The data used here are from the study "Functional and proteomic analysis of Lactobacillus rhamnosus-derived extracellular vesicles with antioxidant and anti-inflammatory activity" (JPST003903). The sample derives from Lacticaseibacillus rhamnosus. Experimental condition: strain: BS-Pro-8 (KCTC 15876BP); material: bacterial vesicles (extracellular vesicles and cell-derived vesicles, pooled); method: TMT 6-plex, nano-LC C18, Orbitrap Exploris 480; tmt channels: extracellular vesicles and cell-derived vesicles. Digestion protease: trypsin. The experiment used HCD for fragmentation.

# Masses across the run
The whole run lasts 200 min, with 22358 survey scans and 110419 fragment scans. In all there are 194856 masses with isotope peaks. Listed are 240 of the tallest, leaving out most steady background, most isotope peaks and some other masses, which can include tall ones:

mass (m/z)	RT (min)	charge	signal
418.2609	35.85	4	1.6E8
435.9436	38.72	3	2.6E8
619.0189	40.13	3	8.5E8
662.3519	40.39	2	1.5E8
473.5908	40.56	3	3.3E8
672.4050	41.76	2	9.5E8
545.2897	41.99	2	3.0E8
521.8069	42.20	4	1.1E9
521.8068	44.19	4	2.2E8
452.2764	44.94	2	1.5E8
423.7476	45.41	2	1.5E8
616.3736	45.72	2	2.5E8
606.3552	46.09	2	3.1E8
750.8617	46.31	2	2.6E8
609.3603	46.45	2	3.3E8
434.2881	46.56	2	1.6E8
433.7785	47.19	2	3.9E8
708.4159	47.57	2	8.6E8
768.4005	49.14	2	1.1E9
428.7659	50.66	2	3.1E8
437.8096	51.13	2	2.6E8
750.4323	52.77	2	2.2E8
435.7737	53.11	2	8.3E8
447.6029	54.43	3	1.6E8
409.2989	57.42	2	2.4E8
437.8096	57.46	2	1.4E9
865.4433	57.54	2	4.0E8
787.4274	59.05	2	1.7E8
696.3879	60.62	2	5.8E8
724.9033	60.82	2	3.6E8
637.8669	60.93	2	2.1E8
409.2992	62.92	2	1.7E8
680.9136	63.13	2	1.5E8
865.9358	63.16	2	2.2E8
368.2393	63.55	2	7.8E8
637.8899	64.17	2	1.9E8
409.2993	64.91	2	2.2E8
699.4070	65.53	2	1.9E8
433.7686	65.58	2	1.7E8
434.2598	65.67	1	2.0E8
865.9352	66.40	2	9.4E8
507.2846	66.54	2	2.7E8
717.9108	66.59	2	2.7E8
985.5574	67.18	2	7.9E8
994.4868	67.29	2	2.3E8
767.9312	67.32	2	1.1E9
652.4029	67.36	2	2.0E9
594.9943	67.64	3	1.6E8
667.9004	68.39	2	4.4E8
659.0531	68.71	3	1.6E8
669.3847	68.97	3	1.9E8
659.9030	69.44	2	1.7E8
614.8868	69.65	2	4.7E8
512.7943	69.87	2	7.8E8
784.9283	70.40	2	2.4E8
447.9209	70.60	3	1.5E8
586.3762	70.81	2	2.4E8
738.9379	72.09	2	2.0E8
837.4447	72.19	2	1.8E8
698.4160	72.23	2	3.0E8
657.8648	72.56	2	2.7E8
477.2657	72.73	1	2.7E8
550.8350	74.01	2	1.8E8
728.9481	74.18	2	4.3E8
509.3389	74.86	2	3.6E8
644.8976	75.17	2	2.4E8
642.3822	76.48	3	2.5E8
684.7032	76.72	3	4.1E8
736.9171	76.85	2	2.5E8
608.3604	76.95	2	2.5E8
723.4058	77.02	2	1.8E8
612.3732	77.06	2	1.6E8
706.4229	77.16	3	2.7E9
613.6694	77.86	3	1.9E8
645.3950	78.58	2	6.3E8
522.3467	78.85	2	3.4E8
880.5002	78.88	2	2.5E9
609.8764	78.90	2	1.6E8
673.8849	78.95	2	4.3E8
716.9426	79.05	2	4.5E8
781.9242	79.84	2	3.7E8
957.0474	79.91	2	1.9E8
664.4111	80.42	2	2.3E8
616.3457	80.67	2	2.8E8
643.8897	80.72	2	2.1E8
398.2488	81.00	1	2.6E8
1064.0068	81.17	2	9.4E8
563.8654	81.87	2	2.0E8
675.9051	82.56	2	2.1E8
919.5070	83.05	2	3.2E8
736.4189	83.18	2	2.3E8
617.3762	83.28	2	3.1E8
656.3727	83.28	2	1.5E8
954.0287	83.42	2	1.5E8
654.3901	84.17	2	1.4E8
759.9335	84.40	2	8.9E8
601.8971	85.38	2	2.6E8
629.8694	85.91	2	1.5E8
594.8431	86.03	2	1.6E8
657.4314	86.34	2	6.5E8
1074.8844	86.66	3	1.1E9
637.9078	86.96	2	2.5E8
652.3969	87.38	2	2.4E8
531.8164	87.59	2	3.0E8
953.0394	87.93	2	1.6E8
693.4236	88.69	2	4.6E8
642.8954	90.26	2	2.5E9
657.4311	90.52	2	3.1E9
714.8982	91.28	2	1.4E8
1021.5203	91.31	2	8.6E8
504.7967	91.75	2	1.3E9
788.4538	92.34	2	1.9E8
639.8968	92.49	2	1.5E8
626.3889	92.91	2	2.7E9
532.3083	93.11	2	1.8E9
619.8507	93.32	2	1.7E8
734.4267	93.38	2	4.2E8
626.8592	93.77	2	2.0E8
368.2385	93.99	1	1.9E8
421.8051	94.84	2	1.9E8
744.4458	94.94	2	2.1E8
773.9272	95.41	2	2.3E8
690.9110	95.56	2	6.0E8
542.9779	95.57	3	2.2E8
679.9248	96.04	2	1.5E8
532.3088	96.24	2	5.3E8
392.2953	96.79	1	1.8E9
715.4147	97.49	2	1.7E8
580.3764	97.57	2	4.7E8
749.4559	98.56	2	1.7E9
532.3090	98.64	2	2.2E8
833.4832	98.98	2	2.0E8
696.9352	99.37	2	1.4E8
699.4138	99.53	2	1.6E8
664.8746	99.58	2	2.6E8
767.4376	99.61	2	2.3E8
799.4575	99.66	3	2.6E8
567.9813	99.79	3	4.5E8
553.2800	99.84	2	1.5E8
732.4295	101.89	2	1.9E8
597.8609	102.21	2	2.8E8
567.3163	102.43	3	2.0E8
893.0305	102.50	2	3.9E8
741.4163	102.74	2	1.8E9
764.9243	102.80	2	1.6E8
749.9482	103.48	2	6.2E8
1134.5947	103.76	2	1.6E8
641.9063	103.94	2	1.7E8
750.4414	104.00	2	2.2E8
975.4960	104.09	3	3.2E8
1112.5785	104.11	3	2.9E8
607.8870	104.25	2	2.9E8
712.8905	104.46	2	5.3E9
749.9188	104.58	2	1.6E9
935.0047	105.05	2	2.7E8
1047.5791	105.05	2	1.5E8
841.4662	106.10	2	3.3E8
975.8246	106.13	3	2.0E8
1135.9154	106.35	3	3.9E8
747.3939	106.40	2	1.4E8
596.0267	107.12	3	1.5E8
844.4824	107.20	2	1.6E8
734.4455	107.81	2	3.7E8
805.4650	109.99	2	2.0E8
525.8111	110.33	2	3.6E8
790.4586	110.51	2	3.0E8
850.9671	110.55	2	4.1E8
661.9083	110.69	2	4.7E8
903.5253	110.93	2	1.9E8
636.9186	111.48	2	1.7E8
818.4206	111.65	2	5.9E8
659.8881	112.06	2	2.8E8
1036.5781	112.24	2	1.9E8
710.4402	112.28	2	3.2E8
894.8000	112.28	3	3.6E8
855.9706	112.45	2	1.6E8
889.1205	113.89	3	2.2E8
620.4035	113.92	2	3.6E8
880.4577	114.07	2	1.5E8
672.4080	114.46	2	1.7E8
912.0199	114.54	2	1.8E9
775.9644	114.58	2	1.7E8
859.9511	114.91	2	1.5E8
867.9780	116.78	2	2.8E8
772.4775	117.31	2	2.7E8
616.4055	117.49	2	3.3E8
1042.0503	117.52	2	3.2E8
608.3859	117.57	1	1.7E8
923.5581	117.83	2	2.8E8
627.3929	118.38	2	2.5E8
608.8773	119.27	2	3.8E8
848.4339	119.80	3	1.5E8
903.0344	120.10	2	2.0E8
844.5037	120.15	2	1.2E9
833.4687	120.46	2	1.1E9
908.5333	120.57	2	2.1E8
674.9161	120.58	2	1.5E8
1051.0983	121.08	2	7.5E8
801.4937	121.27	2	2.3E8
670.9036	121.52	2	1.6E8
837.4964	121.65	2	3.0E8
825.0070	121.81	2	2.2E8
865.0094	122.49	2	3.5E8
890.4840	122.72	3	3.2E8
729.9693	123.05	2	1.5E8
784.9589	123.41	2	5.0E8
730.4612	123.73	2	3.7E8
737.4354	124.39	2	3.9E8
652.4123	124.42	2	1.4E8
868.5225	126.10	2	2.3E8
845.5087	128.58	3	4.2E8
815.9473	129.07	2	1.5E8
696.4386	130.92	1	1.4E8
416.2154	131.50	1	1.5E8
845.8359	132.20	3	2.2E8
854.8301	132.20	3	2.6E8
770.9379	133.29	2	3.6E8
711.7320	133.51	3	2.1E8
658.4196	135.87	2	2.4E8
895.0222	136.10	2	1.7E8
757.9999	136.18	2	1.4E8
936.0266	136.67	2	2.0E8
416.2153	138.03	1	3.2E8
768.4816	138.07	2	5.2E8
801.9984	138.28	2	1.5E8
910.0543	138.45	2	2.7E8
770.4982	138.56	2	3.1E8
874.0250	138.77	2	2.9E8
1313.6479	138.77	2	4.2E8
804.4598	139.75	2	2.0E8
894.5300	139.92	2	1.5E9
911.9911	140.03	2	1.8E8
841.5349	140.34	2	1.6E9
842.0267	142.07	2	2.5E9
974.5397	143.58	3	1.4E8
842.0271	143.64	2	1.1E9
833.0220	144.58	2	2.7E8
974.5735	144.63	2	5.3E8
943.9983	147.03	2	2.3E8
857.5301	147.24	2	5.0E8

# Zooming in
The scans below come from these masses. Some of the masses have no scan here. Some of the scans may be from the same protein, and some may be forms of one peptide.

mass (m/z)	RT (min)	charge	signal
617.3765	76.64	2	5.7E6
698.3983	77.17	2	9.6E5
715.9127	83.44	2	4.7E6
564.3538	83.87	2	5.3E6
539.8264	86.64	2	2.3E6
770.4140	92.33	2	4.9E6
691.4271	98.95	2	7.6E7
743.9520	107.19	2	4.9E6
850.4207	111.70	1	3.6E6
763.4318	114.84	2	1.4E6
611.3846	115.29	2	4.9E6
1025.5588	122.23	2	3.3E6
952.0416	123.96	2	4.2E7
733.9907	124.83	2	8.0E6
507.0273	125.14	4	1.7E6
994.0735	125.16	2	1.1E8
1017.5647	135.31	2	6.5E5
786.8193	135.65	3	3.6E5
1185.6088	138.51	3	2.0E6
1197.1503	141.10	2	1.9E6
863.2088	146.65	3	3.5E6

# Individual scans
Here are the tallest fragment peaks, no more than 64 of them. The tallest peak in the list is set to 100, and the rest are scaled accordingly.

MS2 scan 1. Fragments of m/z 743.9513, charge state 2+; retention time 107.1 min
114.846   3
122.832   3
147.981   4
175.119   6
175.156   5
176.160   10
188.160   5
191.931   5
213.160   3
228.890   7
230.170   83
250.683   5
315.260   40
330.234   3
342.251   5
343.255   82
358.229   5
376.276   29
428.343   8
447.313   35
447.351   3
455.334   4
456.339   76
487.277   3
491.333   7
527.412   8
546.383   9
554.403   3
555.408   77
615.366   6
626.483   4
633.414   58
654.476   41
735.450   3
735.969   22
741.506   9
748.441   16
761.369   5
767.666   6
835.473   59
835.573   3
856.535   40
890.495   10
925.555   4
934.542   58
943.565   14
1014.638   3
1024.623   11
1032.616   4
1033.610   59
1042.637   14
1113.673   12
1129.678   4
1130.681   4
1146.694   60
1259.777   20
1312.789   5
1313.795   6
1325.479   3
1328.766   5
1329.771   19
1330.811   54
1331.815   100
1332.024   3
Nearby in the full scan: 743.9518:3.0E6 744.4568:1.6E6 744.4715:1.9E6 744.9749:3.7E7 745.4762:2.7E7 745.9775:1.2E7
Interpretation: (tmt)-QTGVFQPIIVR
ID confidence: 0.90
Other candidates: none close
Source protein: Chromosome partitioning protein ParB (BWR10_01195, A0A0E3CNL8)
Peak identities:
| m/z | ion |
|---|---|
| 175.119 | y(1) |
| 230.170 | intact tag |
| 330.234 | a(1) |
| 358.229 | b(1) |
| 615.366 | b(4) |
| 890.495 | b(6) |
| 1129.678 | y(10) |
| 1130.681 | y(10) M+1 |
| 1312.789 | b(10) |
| 1313.795 | b(10) M+1 |

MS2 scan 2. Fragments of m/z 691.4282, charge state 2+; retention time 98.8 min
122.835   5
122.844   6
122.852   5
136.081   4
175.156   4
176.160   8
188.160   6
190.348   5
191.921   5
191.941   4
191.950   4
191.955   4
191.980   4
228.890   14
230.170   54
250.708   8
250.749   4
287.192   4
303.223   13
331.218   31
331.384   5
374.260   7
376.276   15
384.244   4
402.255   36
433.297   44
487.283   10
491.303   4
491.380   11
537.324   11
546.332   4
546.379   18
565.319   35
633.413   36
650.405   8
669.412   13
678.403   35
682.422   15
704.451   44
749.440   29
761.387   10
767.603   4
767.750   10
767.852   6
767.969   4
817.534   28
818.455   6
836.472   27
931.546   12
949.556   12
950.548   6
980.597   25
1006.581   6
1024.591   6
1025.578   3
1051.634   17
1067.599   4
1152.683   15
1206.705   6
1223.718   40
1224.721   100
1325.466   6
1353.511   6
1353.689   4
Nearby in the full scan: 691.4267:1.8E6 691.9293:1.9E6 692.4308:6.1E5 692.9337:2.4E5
Interpretation: (tmt)-TAYLASIGK(tmt)
ID confidence: 0.99
Other candidates: none close
Source protein: Beta-hydroxyacyl-ACP dehydratase (BWR10_10130, A0A0E3CKT3)
Peak identities:
| m/z | ion |
|---|---|
| 230.170 | intact tag |
| 303.223 | a(1) |
| 331.218 | b(1) |
| 374.260 | a(2) |
| 376.276 | y(1) |
| 384.244 | b(2)-H2O |
| 402.255 | b(2) |
| 433.297 | y(2) |
| 537.324 | a(3) |
| 546.379 | y(3) |
| 565.319 | b(3) |
| 633.413 | y(4) |
| 650.405 | a(4) |
| 678.403 | b(4) |
| 682.422 | prec-H2O++ |
| 704.451 | y(5) |
| 749.440 | b(5) |
| 817.534 | y(6) |
| 818.455 | b(6)-H2O |
| 836.472 | b(6) |
| 931.546 | b(7)-H2O |
| 949.556 | b(7) |
| 980.597 | y(7) |
| 1006.581 | b(8) |
| 1051.634 | y(8) |

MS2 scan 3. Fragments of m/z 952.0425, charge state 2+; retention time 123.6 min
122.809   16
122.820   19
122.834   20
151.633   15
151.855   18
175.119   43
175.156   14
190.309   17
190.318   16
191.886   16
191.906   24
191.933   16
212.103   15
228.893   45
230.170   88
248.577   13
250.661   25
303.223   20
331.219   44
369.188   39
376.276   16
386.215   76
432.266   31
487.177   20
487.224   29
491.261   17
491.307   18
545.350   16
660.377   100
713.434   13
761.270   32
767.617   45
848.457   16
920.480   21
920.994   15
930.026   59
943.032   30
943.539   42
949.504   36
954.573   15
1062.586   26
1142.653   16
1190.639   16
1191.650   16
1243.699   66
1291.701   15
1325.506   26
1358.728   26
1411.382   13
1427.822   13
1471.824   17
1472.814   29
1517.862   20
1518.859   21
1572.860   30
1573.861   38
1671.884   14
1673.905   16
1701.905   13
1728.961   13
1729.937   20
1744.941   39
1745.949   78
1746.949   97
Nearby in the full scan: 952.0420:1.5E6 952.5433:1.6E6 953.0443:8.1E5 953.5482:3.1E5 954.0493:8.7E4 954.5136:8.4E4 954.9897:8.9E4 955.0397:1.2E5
Interpretation: (tmt)-TTLDTSTIQTLIPNR
ID confidence: 0.99
Other candidates: none close
Source protein: Beta-hydroxyacyl-ACP dehydratase (BWR10_10130, A0A0E3CKT3)
Peak identities:
| m/z | ion |
|---|---|
| 175.119 | y(1) |
| 212.103 | int PN |
| 230.170 | intact tag |
| 303.223 | a(1) |
| 331.219 | b(1) |
| 369.188 | y(3)-NH3 |
| 386.215 | y(3) |
| 432.266 | b(2) |
| 545.350 | b(3) |
| 660.377 | b(4) |
| 713.434 | y(6) |
| 848.457 | b(6) |
| 943.032 | prec-H2O++ |
| 943.539 | prec-H2O++ M+1 |
| 949.504 | b(7) |
| 954.573 | y(8) |
| 1062.586 | b(8) |
| 1142.653 | y(10) |
| 1190.639 | b(9) |
| 1191.650 | b(9) M+1 |
| 1243.699 | y(11) |
| 1291.701 | b(10) |
| 1358.728 | y(12) |
| 1471.824 | y(13) |
| 1517.862 | b(12) |
| 1518.859 | b(12) M+1 |
| 1572.860 | y(14) |
| 1573.861 | y(14) M+1 |
| 1728.961 | b(14) |

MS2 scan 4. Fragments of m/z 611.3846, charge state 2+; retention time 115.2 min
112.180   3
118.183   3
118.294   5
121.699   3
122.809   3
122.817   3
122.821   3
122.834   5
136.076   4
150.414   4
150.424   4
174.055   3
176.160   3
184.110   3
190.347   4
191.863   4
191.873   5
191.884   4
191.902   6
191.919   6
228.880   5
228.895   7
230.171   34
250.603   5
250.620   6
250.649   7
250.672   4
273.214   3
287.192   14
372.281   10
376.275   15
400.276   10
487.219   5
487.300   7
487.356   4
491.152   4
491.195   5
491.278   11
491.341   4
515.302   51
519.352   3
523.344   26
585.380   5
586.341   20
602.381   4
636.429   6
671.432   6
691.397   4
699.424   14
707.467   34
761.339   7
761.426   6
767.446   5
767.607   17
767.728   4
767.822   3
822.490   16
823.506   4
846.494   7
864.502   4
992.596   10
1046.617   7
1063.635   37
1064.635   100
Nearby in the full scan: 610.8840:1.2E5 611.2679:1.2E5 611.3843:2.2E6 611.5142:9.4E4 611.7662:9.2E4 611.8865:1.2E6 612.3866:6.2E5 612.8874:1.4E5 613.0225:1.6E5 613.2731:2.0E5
Interpretation: (tmt)-GIDAIFK(tmt)
ID confidence: 0.99
Other candidates: none close
Source protein: Chromosome partitioning protein ParB (BWR10_01195, A0A0E3CNL8)
Peak identities:
| m/z | ion |
|---|---|
| 230.171 | intact tag |
| 287.192 | b(1) |
| 372.281 | a(2) |
| 376.275 | y(1) |
| 400.276 | b(2) |
| 515.302 | b(3) |
| 523.344 | y(2) |
| 586.341 | b(4) |
| 602.381 | prec-H2O++ |
| 636.429 | y(3) |
| 671.432 | a(5) |
| 699.424 | b(5) |
| 707.467 | y(4) |
| 822.490 | y(5) |
| 846.494 | b(6) |

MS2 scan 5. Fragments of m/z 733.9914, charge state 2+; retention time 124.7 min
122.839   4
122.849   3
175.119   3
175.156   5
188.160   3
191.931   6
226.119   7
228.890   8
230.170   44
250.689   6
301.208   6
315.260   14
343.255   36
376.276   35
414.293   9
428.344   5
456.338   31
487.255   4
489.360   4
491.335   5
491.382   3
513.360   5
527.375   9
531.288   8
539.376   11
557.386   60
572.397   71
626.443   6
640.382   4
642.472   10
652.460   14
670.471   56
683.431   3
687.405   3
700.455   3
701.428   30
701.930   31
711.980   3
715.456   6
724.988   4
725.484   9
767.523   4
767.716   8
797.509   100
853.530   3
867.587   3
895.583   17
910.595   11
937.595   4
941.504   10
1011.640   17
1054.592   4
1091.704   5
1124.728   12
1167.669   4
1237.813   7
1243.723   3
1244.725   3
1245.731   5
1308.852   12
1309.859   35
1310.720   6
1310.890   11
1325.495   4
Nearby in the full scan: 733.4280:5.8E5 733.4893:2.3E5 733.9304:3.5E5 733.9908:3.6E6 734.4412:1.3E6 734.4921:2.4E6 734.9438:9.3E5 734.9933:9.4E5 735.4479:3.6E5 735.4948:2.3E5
Interpretation: (tmt)-LLTLPQPVK(tmt)
ID confidence: 0.99
Other candidates: none close
Source protein: Chromosome partitioning protein ParB (BWR10_01195, A0A0E3CNL8)
Peak identities:
| m/z | ion |
|---|---|
| 226.119 | int PQ |
| 230.170 | intact tag |
| 315.260 | a(1) |
| 343.255 | b(1) |
| 376.276 | y(1) |
| 428.344 | a(2) |
| 456.338 | b(2) |
| 539.376 | b(3)-H2O |
| 557.386 | b(3) |
| 572.397 | y(3) |
| 642.472 | a(4) |
| 652.460 | b(4)-H2O |
| 670.471 | b(4) |
| 683.431 | y(4)-NH3 |
| 700.455 | y(4) |
| 724.988 | prec-H2O++ |
| 767.523 | b(5) |
| 797.509 | y(5) |
| 867.587 | a(6) |
| 895.583 | b(6) |
| 910.595 | y(6) |
| 1011.640 | y(7) |
| 1091.704 | b(8) |
| 1124.728 | y(8) |
Looks chimeric with: (tmt)-AILPVVDNLER/2 at m/z 734.44, with y(1) 175.119, b(2) 414.293, b(3) 527.375, y(4) 531.288, b(7) 937.595, y(8) 941.504, y(9) 1054.592, y(10) 1167.669

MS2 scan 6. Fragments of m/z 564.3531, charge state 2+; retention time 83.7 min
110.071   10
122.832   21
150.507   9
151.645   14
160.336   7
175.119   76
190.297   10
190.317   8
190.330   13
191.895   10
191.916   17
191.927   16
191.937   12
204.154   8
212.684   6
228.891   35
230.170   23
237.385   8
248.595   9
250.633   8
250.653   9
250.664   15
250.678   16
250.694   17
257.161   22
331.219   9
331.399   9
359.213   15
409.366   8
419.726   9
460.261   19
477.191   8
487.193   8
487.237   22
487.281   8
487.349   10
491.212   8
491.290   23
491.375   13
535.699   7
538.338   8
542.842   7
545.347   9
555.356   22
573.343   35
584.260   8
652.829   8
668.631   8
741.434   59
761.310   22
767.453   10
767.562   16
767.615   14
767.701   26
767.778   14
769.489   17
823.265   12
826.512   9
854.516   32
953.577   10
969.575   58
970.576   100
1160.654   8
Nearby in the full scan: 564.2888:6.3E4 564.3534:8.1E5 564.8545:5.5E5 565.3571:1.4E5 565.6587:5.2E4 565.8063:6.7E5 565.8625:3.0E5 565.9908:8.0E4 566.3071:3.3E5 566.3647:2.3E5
Interpretation: (tmt)-ETIPAIVR
ID confidence: 0.98
Other candidates: none close
Source protein: Chromosome partitioning protein ParB (BWR10_01195, A0A0E3CNL8)
Peak identities:
| m/z | ion |
|---|---|
| 175.119 | y(1) |
| 230.170 | intact tag |
| 257.161 | y(2)-NH3 |
| 331.219 | a(1) |
| 359.213 | b(1) |
| 460.261 | b(2) |
| 538.338 | y(5)-NH3 |
| 545.347 | a(3) |
| 555.356 | y(5) |
| 573.343 | b(3) |
| 741.434 | b(5) |
| 769.489 | y(7) |
| 854.516 | b(6) |
| 953.577 | b(7) |

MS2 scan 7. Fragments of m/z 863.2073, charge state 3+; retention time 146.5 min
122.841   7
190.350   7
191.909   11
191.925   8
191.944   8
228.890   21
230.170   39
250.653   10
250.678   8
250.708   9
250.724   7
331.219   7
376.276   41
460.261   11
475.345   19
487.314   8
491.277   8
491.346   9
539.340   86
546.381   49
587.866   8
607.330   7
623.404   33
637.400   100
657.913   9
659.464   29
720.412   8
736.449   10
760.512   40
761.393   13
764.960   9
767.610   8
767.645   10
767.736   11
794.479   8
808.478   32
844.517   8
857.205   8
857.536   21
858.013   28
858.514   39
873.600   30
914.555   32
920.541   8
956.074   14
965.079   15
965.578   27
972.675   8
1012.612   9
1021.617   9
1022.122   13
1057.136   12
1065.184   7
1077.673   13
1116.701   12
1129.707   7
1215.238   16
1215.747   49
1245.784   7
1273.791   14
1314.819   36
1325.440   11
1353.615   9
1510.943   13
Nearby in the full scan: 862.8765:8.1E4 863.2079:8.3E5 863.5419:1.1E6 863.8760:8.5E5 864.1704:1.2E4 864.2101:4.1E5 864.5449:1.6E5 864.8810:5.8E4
Interpretation: (tmt)-TEFLK(tmt)PVPTGSVLTLAVK(tmt)
ID confidence: 0.99
Other candidates: none close
Source protein: Beta-hydroxyacyl-ACP dehydratase (BWR10_10130, A0A0E3CKT3)
Peak identities:
| m/z | ion |
|---|---|
| 230.170 | intact tag |
| 331.219 | b(1) |
| 376.276 | y(1) |
| 460.261 | b(2) |
| 475.345 | y(2) |
| 539.340 | b(5)++ |
| 546.381 | y(3) |
| 587.866 | b(6)++ |
| 607.330 | b(3) |
| 637.400 | b(7)++ |
| 657.913 | y(11)++ |
| 659.464 | y(4) |
| 720.412 | b(4) |
| 736.449 | b(9)++ |
| 760.512 | y(5) |
| 764.960 | b(10)++ |
| 808.478 | b(11)++ |
| 857.205 | prec-H2O+++ |
| 857.536 | prec-NH3+++ |
| 858.013 | b(12)++ |
| 858.514 | b(12)++ M+1 |
| 873.600 | y(6) |
| 914.555 | b(13)++ |
| 956.074 | b(14)-H2O++ |
| 965.079 | b(14)++ |
| 965.578 | b(14)++ M+1 |
| 972.675 | y(7) |
| 1012.612 | b(15)-H2O++ |
| 1021.617 | b(15)++ |
| 1022.122 | b(15)++ M+1 |
| 1057.136 | b(16)++ |
| 1077.673 | b(5) |
| 1273.791 | b(7) |
| 1314.819 | y(11) |
| 1510.943 | y(13) |

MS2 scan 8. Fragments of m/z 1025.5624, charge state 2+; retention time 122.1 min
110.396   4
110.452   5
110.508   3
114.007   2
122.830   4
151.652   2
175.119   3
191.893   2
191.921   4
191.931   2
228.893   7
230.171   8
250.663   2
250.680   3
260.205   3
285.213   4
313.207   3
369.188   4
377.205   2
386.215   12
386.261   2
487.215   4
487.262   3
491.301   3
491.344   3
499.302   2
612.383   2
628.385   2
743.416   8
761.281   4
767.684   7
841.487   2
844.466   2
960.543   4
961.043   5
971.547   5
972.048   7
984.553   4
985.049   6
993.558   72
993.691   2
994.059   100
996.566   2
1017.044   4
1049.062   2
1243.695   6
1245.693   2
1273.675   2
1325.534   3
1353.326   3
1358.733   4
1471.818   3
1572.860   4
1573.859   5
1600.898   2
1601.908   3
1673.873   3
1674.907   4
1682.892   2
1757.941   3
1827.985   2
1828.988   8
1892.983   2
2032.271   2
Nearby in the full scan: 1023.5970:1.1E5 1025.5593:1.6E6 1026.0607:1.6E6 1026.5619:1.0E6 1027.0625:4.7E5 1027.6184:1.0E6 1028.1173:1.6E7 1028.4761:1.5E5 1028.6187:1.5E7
Compared with scan 3, the neutral mass is about 147.04 Da heavier. Shared peaks include that scan's y(1), y(3), y(11), y(12), y(13) and y(14).
Interpretation: (tmt)-M(ox)TTLDTSTIQTLIPNR
ID confidence: 0.90
Other candidates: none close
Source protein: Beta-hydroxyacyl-ACP dehydratase (BWR10_10130, A0A0E3CKT3)
Peak identities:
| m/z | ion |
|---|---|
| 175.119 | y(1) |
| 230.171 | intact tag |
| 369.188 | y(3)-NH3 |
| 377.205 | b(1) |
| 386.215 | y(3) |
| 499.302 | y(4) |
| 612.383 | y(5) |
| 628.385 | b(4)-CH4SO |
| 743.416 | b(5)-CH4SO |
| 841.487 | y(7) |
| 844.466 | b(6)-CH4SO |
| 993.558 | prec-CH4SO++ |
| 994.059 | prec-CH4SO++ M+1 |
| 1017.044 | prec-NH3++ |
| 1243.695 | y(11) |
| 1358.733 | y(12) |
| 1471.818 | y(13) |
| 1572.860 | y(14) |
| 1573.859 | y(14) M+1 |
| 1600.898 | b(13)-CH4SO |
| 1601.908 | b(13)-CH4SO M+1 |

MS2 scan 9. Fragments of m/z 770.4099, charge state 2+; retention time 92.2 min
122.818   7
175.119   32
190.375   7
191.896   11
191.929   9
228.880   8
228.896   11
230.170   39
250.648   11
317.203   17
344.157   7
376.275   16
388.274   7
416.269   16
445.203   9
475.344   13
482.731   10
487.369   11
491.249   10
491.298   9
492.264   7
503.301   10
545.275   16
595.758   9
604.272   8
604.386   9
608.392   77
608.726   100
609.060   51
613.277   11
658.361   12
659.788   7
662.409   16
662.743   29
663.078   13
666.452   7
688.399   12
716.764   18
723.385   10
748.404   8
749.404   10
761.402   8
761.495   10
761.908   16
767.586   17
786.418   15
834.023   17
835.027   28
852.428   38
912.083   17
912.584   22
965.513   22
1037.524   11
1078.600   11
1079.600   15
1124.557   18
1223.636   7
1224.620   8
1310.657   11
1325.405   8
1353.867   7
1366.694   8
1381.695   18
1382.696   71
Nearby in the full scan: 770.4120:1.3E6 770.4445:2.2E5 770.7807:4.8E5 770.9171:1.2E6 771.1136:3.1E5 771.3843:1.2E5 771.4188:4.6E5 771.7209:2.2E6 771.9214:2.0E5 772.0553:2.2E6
Interpretation: (tmt)-SVSGYEIITGER
ID confidence: 0.90
Other candidates: none close
Source protein: Chromosome partitioning protein ParB (BWR10_01195, A0A0E3CNL8)
Peak identities:
| m/z | ion |
|---|---|
| 175.119 | y(1) |
| 230.170 | intact tag |
| 317.203 | b(1) |
| 344.157 | y(3)-NH3 |
| 388.274 | a(2) |
| 416.269 | b(2) |
| 445.203 | y(4)-NH3 |
| 503.301 | b(3) |
| 688.399 | y(6) |
| 723.385 | b(5) |
| 761.402 | prec-H2O++ |
| 761.908 | prec-NH3++ |
| 852.428 | b(6) |
| 965.513 | b(7) |
| 1037.524 | y(9) |
| 1078.600 | b(8) |
| 1124.557 | y(10) |
| 1223.636 | y(11) |

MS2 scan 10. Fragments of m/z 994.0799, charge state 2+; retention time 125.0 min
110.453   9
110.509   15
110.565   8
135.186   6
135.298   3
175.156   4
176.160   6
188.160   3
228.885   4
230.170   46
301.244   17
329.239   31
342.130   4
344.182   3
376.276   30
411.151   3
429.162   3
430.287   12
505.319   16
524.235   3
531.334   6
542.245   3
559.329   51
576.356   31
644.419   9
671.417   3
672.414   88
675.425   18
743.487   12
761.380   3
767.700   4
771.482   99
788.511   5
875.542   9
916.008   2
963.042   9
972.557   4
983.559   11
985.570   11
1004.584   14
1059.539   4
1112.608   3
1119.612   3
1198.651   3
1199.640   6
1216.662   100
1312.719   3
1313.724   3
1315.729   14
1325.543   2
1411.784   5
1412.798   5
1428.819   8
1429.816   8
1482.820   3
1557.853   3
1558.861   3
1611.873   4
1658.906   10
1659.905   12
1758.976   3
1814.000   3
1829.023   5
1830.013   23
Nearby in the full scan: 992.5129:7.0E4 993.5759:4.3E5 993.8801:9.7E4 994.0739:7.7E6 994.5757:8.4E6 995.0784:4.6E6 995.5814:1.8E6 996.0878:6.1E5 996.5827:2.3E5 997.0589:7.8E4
Interpretation: (tmt)-VTELVPDESIVAEK(tmt)
ID confidence: 0.90
Other candidates: none close
Source protein: Beta-hydroxyacyl-ACP dehydratase (BWR10_10130, A0A0E3CKT3)
Peak identities:
| m/z | ion |
|---|---|
| 230.170 | intact tag |
| 301.244 | a(1) |
| 329.239 | b(1) |
| 342.130 | int PDE |
| 344.182 | int TEL |
| 376.276 | y(1) |
| 429.162 | int PDES |
| 430.287 | b(2) |
| 505.319 | y(2) |
| 531.334 | a(3) |
| 542.245 | int PDESI |
| 559.329 | b(3) |
| 576.356 | y(3) |
| 644.419 | a(4) |
| 672.414 | b(4) |
| 675.425 | y(4) |
| 743.487 | a(5) |
| 771.482 | b(5) |
| 788.511 | y(5) |
| 875.542 | y(6) |
| 983.559 | b(7) |
| 1004.584 | y(7) |
| 1112.608 | b(8) |
| 1119.612 | y(8) |
| 1198.651 | y(9)-H2O |
| 1199.640 | b(9) |
| 1216.662 | y(9) |
| 1312.719 | b(10) |
| 1313.724 | b(10) M+1 |
| 1315.729 | y(10) |
| 1411.784 | b(11) |
| 1412.798 | b(11) M+1 |
| 1428.819 | y(11) |
| 1429.816 | y(11) M+1 |
| 1482.820 | b(12) |
| 1557.853 | y(12) |
| 1558.861 | y(12) M+1 |
| 1611.873 | b(13) |
| 1658.906 | y(13) |
| 1659.905 | y(13) M+1 |

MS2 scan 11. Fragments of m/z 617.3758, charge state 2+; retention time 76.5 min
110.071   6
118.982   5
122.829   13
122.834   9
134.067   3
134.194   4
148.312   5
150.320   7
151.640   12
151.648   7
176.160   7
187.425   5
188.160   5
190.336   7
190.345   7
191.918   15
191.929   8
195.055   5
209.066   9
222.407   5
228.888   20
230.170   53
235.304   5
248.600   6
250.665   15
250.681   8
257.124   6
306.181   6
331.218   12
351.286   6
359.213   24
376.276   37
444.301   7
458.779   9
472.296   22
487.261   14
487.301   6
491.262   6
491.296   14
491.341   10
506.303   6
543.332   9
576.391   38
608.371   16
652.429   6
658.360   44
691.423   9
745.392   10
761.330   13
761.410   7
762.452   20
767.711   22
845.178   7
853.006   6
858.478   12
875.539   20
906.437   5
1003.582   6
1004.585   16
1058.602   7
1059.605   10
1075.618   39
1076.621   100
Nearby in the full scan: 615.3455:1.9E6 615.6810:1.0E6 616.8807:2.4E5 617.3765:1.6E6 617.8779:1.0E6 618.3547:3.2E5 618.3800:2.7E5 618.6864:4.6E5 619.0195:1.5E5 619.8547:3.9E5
Interpretation: (tmt)-ELADSIK(tmt)
ID confidence: 0.99
Other candidates: none close
Source protein: Chromosome partitioning protein ParB (BWR10_01195, A0A0E3CNL8)
Peak identities:
| m/z | ion |
|---|---|
| 230.170 | intact tag |
| 331.218 | a(1) |
| 359.213 | b(1) |
| 376.276 | y(1) |
| 444.301 | a(2) |
| 472.296 | b(2) |
| 543.332 | b(3) |
| 576.391 | y(3) |
| 608.371 | prec-H2O++ |
| 658.360 | b(4) |
| 691.423 | y(4) |
| 745.392 | b(5) |
| 762.452 | y(5) |
| 858.478 | b(6) |
| 875.539 | y(6) |

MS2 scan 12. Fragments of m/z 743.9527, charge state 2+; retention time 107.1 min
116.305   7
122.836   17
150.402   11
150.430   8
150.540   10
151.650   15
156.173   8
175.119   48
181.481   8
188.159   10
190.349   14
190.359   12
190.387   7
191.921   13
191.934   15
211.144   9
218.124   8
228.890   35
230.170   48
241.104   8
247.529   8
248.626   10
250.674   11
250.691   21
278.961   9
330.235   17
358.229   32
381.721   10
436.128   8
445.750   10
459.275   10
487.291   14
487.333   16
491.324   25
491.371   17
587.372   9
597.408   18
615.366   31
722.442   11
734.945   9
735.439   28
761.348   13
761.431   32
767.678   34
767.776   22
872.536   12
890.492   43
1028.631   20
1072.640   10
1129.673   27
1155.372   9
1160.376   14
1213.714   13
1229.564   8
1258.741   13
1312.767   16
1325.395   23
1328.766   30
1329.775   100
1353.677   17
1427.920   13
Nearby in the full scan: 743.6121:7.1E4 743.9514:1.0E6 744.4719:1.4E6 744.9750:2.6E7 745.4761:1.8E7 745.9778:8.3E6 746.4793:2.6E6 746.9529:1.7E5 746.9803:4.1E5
The same precursor as scan 1 and at about the same time. Shared peaks include that scan's b(1), b(4), b(6), y(1) and y(10).
Interpretation: (tmt)-QTGVFQPIIVR
ID confidence: 0.99
Other candidates: none close
Source protein: Chromosome partitioning protein ParB (BWR10_01195, A0A0E3CNL8)
Peak identities:
| m/z | ion |
|---|---|
| 175.119 | y(1) |
| 230.170 | intact tag |
| 330.235 | a(1) |
| 358.229 | b(1) |
| 459.275 | b(2) |
| 587.372 | a(4) |
| 597.408 | y(5) |
| 615.366 | b(4) |
| 734.945 | prec-H2O++ |
| 735.439 | prec-NH3++ |
| 872.536 | y(7) |
| 890.492 | b(6) |
| 1028.631 | y(9) |
| 1129.673 | y(10) |
| 1213.714 | b(9) |

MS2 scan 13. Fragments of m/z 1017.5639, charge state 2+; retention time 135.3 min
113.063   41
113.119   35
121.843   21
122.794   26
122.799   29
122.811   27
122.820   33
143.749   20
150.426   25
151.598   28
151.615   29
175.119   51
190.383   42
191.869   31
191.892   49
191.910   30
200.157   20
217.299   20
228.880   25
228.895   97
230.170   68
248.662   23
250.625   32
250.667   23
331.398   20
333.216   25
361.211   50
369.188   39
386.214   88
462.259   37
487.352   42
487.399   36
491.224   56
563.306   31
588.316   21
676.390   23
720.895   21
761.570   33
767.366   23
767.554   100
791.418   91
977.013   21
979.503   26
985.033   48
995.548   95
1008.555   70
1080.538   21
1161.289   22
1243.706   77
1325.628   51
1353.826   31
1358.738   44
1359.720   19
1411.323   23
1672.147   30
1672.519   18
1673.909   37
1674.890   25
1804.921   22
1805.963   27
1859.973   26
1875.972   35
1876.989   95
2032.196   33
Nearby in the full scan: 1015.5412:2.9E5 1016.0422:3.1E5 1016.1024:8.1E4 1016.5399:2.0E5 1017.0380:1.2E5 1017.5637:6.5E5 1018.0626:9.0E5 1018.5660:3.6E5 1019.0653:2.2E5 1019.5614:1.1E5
Against scan 8, the neutral mass is about 16.00 Da lighter. Shared peaks include scan 8's y(1), y(3), y(11) and y(12). Shifted by that mass: scan 8's b(1) to 361.211.
Interpretation: (tmt)-MTTLDTSTIQTLIPNR
ID confidence: 0.99
Other candidates: none close
Source protein: Beta-hydroxyacyl-ACP dehydratase (BWR10_10130, A0A0E3CKT3)
Peak identities:
| m/z | ion |
|---|---|
| 175.119 | y(1) |
| 230.170 | intact tag |
| 333.216 | a(1) |
| 361.211 | b(1) |
| 369.188 | y(3)-NH3 |
| 386.214 | y(3) |
| 462.259 | b(2) |
| 563.306 | b(3) |
| 676.390 | b(4) |
| 791.418 | b(5) |
| 979.503 | b(7) |
| 1008.555 | prec-H2O++ |
| 1080.538 | b(8) |
| 1243.706 | y(11) |
| 1358.738 | y(12) |
| 1673.909 | y(15) |

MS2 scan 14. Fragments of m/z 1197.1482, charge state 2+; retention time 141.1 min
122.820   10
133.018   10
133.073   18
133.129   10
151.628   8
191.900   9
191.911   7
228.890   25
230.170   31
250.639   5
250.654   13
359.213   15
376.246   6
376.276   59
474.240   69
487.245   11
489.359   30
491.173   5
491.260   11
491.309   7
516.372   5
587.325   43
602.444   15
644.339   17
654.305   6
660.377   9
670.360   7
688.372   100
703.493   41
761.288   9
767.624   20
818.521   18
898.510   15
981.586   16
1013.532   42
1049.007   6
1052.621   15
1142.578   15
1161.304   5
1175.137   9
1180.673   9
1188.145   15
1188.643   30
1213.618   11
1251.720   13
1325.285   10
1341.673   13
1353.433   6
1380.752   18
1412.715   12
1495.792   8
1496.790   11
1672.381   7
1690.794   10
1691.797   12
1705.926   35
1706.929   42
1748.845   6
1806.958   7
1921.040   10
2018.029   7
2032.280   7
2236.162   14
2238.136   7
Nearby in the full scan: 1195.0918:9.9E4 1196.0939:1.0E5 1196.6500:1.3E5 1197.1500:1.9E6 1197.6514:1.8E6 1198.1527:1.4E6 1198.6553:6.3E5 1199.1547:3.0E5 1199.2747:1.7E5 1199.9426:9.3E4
Interpretation: (tmt)-EDLTPLDEAQAYDTLIK(tmt)
ID confidence: 0.99
Other candidates: none close
Source protein: Chromosome partitioning protein ParB (BWR10_01195, A0A0E3CNL8)
Peak identities:
| m/z | ion |
|---|---|
| 230.170 | intact tag |
| 359.213 | b(1) |
| 376.276 | y(1) |
| 474.240 | b(2) |
| 489.359 | y(2) |
| 587.325 | b(3) |
| 602.444 | y(3) |
| 654.305 | int PLDEAQ |
| 660.377 | a(4) |
| 670.360 | b(4)-H2O |
| 688.372 | b(4) |
| 703.493 | y(4) |
| 818.521 | y(5) |
| 898.510 | b(6) |
| 981.586 | y(6) |
| 1013.532 | b(7) |
| 1052.621 | y(7) |
| 1142.578 | b(8) |
| 1180.673 | y(8) |
| 1188.145 | prec-H2O++ |
| 1188.643 | prec-NH3++ |
| 1213.618 | b(9) |
| 1251.720 | y(9) |
| 1341.673 | b(10) |
| 1380.752 | y(10) |
| 1412.715 | b(11) |
| 1495.792 | y(11) |
| 1496.790 | y(11) M+1 |
| 1690.794 | b(13) |
| 1691.797 | b(13) M+1 |
| 1705.926 | y(13) |
| 1706.929 | y(13) M+1 |
| 1806.958 | y(14) |
| 2018.029 | b(16) |

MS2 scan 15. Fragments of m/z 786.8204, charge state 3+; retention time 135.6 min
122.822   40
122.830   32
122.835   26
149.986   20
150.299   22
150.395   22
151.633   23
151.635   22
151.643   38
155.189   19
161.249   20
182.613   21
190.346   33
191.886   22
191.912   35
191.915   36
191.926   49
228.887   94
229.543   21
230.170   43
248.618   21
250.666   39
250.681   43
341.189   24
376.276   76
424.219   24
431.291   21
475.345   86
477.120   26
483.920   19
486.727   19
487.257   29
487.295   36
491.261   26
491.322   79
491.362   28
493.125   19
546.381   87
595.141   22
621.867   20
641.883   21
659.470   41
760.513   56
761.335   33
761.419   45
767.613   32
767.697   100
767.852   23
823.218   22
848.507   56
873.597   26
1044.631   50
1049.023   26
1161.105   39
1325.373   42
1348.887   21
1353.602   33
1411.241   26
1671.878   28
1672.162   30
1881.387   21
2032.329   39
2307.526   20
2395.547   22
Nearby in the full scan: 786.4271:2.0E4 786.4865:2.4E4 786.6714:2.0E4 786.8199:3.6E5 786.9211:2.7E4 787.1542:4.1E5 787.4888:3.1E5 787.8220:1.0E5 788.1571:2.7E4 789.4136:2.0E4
Relative to scan 7, the neutral mass is about 229.16 Da lighter. The peaks in common include that scan's y(1), y(2), y(3), y(4), y(5) and y(6). Moved by the same mass, divided by the ion's charge: scan 7's b(5) to 848.507, b(7) to 1044.631, b(9)++ to 621.867.
Interpretation: TEFLK(tmt)PVPTGSVLTLAVK(tmt)
ID confidence: 0.99
Other candidates: none close
Source protein: Beta-hydroxyacyl-ACP dehydratase (BWR10_10130, A0A0E3CKT3)
Peak identities:
| m/z | ion |
|---|---|
| 230.170 | intact tag |
| 376.276 | y(1) |
| 475.345 | y(2) |
| 546.381 | y(3) |
| 621.867 | b(9)++ |
| 659.470 | y(4) |
| 760.513 | y(5) |
| 848.507 | b(5) |
| 873.597 | y(6) |
| 1044.631 | b(7) |

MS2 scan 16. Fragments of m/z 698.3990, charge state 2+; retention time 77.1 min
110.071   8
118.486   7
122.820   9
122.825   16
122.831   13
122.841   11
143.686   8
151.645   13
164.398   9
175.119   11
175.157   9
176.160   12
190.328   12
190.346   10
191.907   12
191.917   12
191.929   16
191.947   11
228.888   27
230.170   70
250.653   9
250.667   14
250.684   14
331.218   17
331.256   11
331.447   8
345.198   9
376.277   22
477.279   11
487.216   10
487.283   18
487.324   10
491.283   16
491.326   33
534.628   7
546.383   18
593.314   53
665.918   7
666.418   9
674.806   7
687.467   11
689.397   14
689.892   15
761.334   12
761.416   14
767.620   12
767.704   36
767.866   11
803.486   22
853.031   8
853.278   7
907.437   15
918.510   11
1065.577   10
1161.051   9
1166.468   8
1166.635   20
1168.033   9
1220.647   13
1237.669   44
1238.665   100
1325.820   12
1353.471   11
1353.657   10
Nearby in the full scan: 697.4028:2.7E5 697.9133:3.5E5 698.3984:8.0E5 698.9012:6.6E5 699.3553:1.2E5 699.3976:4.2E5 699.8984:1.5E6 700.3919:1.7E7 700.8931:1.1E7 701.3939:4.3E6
Interpretation: (tmt)-TFDQEGLK(tmt)
ID confidence: 0.99
Other candidates: none close
Source protein: Chromosome partitioning protein ParB (BWR10_01195, A0A0E3CNL8)
Peak identities:
| m/z | ion |
|---|---|
| 230.170 | intact tag |
| 331.218 | b(1) |
| 376.277 | y(1) |
| 546.383 | y(3) |
| 593.314 | b(3) |
| 689.397 | prec-H2O++ |
| 689.892 | prec-NH3++ |
| 803.486 | y(5) |
| 907.437 | b(6) |
| 918.510 | y(6) |
| 1065.577 | y(7) |

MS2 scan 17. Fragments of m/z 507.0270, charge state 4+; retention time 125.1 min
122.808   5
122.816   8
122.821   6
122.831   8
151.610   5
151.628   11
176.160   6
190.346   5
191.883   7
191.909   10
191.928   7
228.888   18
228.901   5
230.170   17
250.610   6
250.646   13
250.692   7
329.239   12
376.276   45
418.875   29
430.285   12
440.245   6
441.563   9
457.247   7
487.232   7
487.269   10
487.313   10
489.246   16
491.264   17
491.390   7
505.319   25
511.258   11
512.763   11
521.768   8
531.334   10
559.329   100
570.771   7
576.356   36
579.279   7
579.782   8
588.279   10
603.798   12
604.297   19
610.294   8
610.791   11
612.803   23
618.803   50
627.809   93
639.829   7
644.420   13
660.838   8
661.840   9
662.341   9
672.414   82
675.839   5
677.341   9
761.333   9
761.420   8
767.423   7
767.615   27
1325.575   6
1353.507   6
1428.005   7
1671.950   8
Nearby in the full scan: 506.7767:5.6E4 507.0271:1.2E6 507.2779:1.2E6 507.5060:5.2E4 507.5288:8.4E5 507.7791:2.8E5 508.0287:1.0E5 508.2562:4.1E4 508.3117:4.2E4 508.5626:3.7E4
Relative to scan 10, this peptide measures about 37.93 Da heavier. Shared peaks include scan 10's b(1), b(2), b(3), b(4), y(1), y(2) and y(3).
Interpretation: (tmt)-VTELVPDESIVAEK(tmt) and a calcium ion in place of two protons (+37.947 Da), position not fixed by the fragments
ID confidence: 0.90
Other candidates: none close
Source protein: Beta-hydroxyacyl-ACP dehydratase (BWR10_10130, A0A0E3CKT3)
Peak identities:
| m/z | ion |
|---|---|
| 230.170 | intact tag |
| 329.239 | b(1) |
| 376.276 | y(1) |
| 430.285 | b(2) |
| 505.319 | y(2) |
| 512.763 | y(7)-H2O++ |
| 521.768 | y(7)++ |
| 531.334 | a(3) |
| 559.329 | b(3) |
| 570.771 | y(8)-NH3++ |
| 576.356 | y(3) |
| 579.279 | y(8)++ |
| 579.782 | y(8)++ M+1 |
| 618.803 | y(9)-H2O++ |
| 627.809 | y(9)++ |
| 644.420 | a(4) |
| 672.414 | b(4) |
| 677.341 | y(10)++ |

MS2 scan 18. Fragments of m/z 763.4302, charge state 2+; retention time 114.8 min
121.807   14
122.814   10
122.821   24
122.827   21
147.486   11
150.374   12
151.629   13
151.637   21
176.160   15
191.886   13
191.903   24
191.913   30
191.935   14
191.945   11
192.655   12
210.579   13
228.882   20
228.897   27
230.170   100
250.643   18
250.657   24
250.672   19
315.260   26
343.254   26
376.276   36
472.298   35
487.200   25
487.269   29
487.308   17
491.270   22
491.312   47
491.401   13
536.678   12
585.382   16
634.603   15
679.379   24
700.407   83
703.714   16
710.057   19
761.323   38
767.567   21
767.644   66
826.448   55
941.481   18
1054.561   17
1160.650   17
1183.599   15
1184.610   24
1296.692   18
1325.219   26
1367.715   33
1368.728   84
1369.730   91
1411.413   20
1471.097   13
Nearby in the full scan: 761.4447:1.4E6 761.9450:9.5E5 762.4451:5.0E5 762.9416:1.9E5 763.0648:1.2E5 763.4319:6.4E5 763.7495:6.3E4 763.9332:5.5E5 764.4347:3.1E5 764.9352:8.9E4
Interpretation: (tmt)-IEIDFSSEK(tmt)
ID confidence: 0.99
Other candidates: none close
Source protein: Chromosome partitioning protein ParB (BWR10_01195, A0A0E3CNL8)
Peak identities:
| m/z | ion |
|---|---|
| 230.170 | intact tag |
| 315.260 | a(1) |
| 343.254 | b(1) |
| 376.276 | y(1) |
| 472.298 | b(2) |
| 487.308 | y(2)-H2O |
| 585.382 | b(3) |
| 679.379 | y(4) |
| 700.407 | b(4) |
| 826.448 | y(5) |
| 941.481 | y(6) |
| 1054.561 | y(7) |
| 1183.599 | y(8) |

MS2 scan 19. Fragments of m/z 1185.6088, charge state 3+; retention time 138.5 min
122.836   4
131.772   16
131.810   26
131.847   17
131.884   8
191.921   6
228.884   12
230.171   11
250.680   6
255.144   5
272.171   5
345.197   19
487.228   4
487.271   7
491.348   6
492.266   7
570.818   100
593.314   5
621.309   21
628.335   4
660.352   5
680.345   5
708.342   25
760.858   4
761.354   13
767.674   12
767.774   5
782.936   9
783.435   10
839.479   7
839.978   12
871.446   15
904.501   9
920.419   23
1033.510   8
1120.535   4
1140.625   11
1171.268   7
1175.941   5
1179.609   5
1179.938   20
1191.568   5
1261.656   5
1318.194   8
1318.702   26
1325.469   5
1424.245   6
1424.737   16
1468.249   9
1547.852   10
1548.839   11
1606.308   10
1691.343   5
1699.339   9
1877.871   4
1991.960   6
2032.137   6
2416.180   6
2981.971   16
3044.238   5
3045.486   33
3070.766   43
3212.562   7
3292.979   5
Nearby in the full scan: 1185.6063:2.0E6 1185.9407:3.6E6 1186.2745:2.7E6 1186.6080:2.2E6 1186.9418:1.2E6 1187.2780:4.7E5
Interpretation: (tmt)-DFESPDLSANNTVEELPLVDIRPNPYQPR
ID confidence: 0.99
Other candidates: none close
Source protein: Chromosome partitioning protein ParB (BWR10_01195, A0A0E3CNL8)
Peak identities:
| m/z | ion |
|---|---|
| 230.171 | intact tag |
| 255.144 | y(2)-NH3 |
| 272.171 | y(2) |
| 345.197 | b(1) |
| 492.266 | b(2) |
| 570.818 | y(9)++ |
| 593.314 | a(3) |
| 621.309 | b(3) |
| 628.335 | y(10)++ |
| 660.352 | y(5) |
| 680.345 | a(4) |
| 708.342 | b(4) |
| 782.936 | y(13)++ |
| 783.435 | y(13)++ M+1 |
| 839.479 | y(14)++ |
| 839.978 | y(14)++ M+1 |
| 871.446 | y(7) |
| 920.419 | b(6) |
| 1033.510 | b(7) |
| 1120.535 | b(8) |
| 1140.625 | y(9) |
| 1179.609 | prec-H2O+++ |
| 1179.938 | prec-NH3+++ |
| 1191.568 | b(9) |
| 1261.656 | y(22)++ |
| 1318.194 | y(23)++ |
| 1424.245 | y(25)++ |
| 1424.737 | y(25)++ M+1 |
| 1547.852 | y(13)-NH3 |
| 1877.871 | b(15) |
| 3045.486 | y(27)-H2O |

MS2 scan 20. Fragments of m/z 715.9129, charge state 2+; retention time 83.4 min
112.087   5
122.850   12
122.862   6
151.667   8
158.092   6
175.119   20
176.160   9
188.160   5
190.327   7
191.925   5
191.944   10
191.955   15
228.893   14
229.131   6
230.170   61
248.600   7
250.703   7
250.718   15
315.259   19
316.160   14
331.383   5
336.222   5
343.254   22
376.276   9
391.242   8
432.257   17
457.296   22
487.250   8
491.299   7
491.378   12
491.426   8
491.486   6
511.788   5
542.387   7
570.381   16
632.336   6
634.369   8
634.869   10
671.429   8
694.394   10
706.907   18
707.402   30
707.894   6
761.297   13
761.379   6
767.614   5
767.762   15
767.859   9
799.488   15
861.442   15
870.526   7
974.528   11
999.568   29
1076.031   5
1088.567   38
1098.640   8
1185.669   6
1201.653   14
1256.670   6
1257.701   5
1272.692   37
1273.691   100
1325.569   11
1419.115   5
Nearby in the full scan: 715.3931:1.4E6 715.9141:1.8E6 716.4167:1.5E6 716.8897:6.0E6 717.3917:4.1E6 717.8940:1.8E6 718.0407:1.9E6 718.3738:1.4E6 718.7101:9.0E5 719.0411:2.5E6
Interpretation: (tmt)-LNLTQAEVSAR
ID confidence: 0.99
Other candidates: none close
Source protein: Chromosome partitioning protein ParB (BWR10_01195, A0A0E3CNL8)
Peak identities:
| m/z | ion |
|---|---|
| 112.087 | imm R-NH3 |
| 158.092 | y(1)-NH3 |
| 175.119 | y(1) |
| 229.131 | y(2)-NH3 |
| 230.170 | intact tag |
| 315.259 | a(1) |
| 316.160 | y(3)-NH3 |
| 343.254 | b(1) |
| 432.257 | y(4) |
| 457.296 | b(2) |
| 542.387 | a(3) |
| 570.381 | b(3) |
| 632.336 | y(6) |
| 671.429 | b(4) |
| 706.907 | prec-H2O++ |
| 707.402 | prec-NH3++ |
| 799.488 | b(5) |
| 861.442 | y(8) |
| 870.526 | b(6) |
| 974.528 | y(9) |
| 999.568 | b(7) |
| 1088.567 | y(10) |
| 1098.640 | b(8) |
| 1185.669 | b(9) |

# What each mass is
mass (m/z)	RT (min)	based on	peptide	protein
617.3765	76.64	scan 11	(tmt)-ELADSIK(tmt)	Chromosome partitioning protein ParB (A0A0E3CNL8)
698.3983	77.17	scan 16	(tmt)-TFDQEGLK(tmt)	Chromosome partitioning protein ParB (A0A0E3CNL8)
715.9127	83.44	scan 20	(tmt)-LNLTQAEVSAR	Chromosome partitioning protein ParB (A0A0E3CNL8)
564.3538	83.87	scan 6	(tmt)-ETIPAIVR	Chromosome partitioning protein ParB (A0A0E3CNL8)
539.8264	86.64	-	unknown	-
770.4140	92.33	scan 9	(tmt)-SVSGYEIITGER	Chromosome partitioning protein ParB (A0A0E3CNL8)
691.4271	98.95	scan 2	(tmt)-TAYLASIGK(tmt)	Beta-hydroxyacyl-ACP dehydratase (A0A0E3CKT3)
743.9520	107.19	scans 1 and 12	(tmt)-QTGVFQPIIVR	Chromosome partitioning protein ParB (A0A0E3CNL8)
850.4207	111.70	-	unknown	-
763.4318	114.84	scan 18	(tmt)-IEIDFSSEK(tmt)	Chromosome partitioning protein ParB (A0A0E3CNL8)
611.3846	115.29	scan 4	(tmt)-GIDAIFK(tmt)	Chromosome partitioning protein ParB (A0A0E3CNL8)
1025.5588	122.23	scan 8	(tmt)-M(ox)TTLDTSTIQTLIPNR	Beta-hydroxyacyl-ACP dehydratase (A0A0E3CKT3)
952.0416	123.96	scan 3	(tmt)-TTLDTSTIQTLIPNR	Beta-hydroxyacyl-ACP dehydratase (A0A0E3CKT3)
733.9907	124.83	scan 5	(tmt)-LLTLPQPVK(tmt)	Chromosome partitioning protein ParB (A0A0E3CNL8)
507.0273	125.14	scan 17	(tmt)-VTELVPDESIVAEK(tmt) plus a calcium ion in place of two protons (+37.947 Da), site not determined	Beta-hydroxyacyl-ACP dehydratase (A0A0E3CKT3)
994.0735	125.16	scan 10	(tmt)-VTELVPDESIVAEK(tmt)	Beta-hydroxyacyl-ACP dehydratase (A0A0E3CKT3)
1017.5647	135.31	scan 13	(tmt)-MTTLDTSTIQTLIPNR	Beta-hydroxyacyl-ACP dehydratase (A0A0E3CKT3)
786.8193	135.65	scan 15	TEFLK(tmt)PVPTGSVLTLAVK(tmt)	Beta-hydroxyacyl-ACP dehydratase (A0A0E3CKT3)
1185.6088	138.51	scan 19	(tmt)-DFESPDLSANNTVEELPLVDIRPNPYQPR	Chromosome partitioning protein ParB (A0A0E3CNL8)
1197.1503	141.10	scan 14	(tmt)-EDLTPLDEAQAYDTLIK(tmt)	Chromosome partitioning protein ParB (A0A0E3CNL8)
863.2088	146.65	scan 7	(tmt)-TEFLK(tmt)PVPTGSVLTLAVK(tmt)	Beta-hydroxyacyl-ACP dehydratase (A0A0E3CKT3)

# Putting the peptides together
- Scans 1, 4, 5, 6, 9, 11, 12, 14, 16, 18, 19 and 20: 11 peptides of Chromosome partitioning protein ParB (BWR10_01195, A0A0E3CNL8). These scans cover residues 12-47, 49-74, 76-87, 98-105, 124-140, 142-152, 166-174 and 268-276 of its 290 residues.
- Scans 2, 3, 7, 8, 10, 13, 15 and 17: 5 peptides of Beta-hydroxyacyl-ACP dehydratase (BWR10_10130, A0A0E3CKT3). These scans cover residues 1-16, 25-38 and 84-110 of its 145 residues.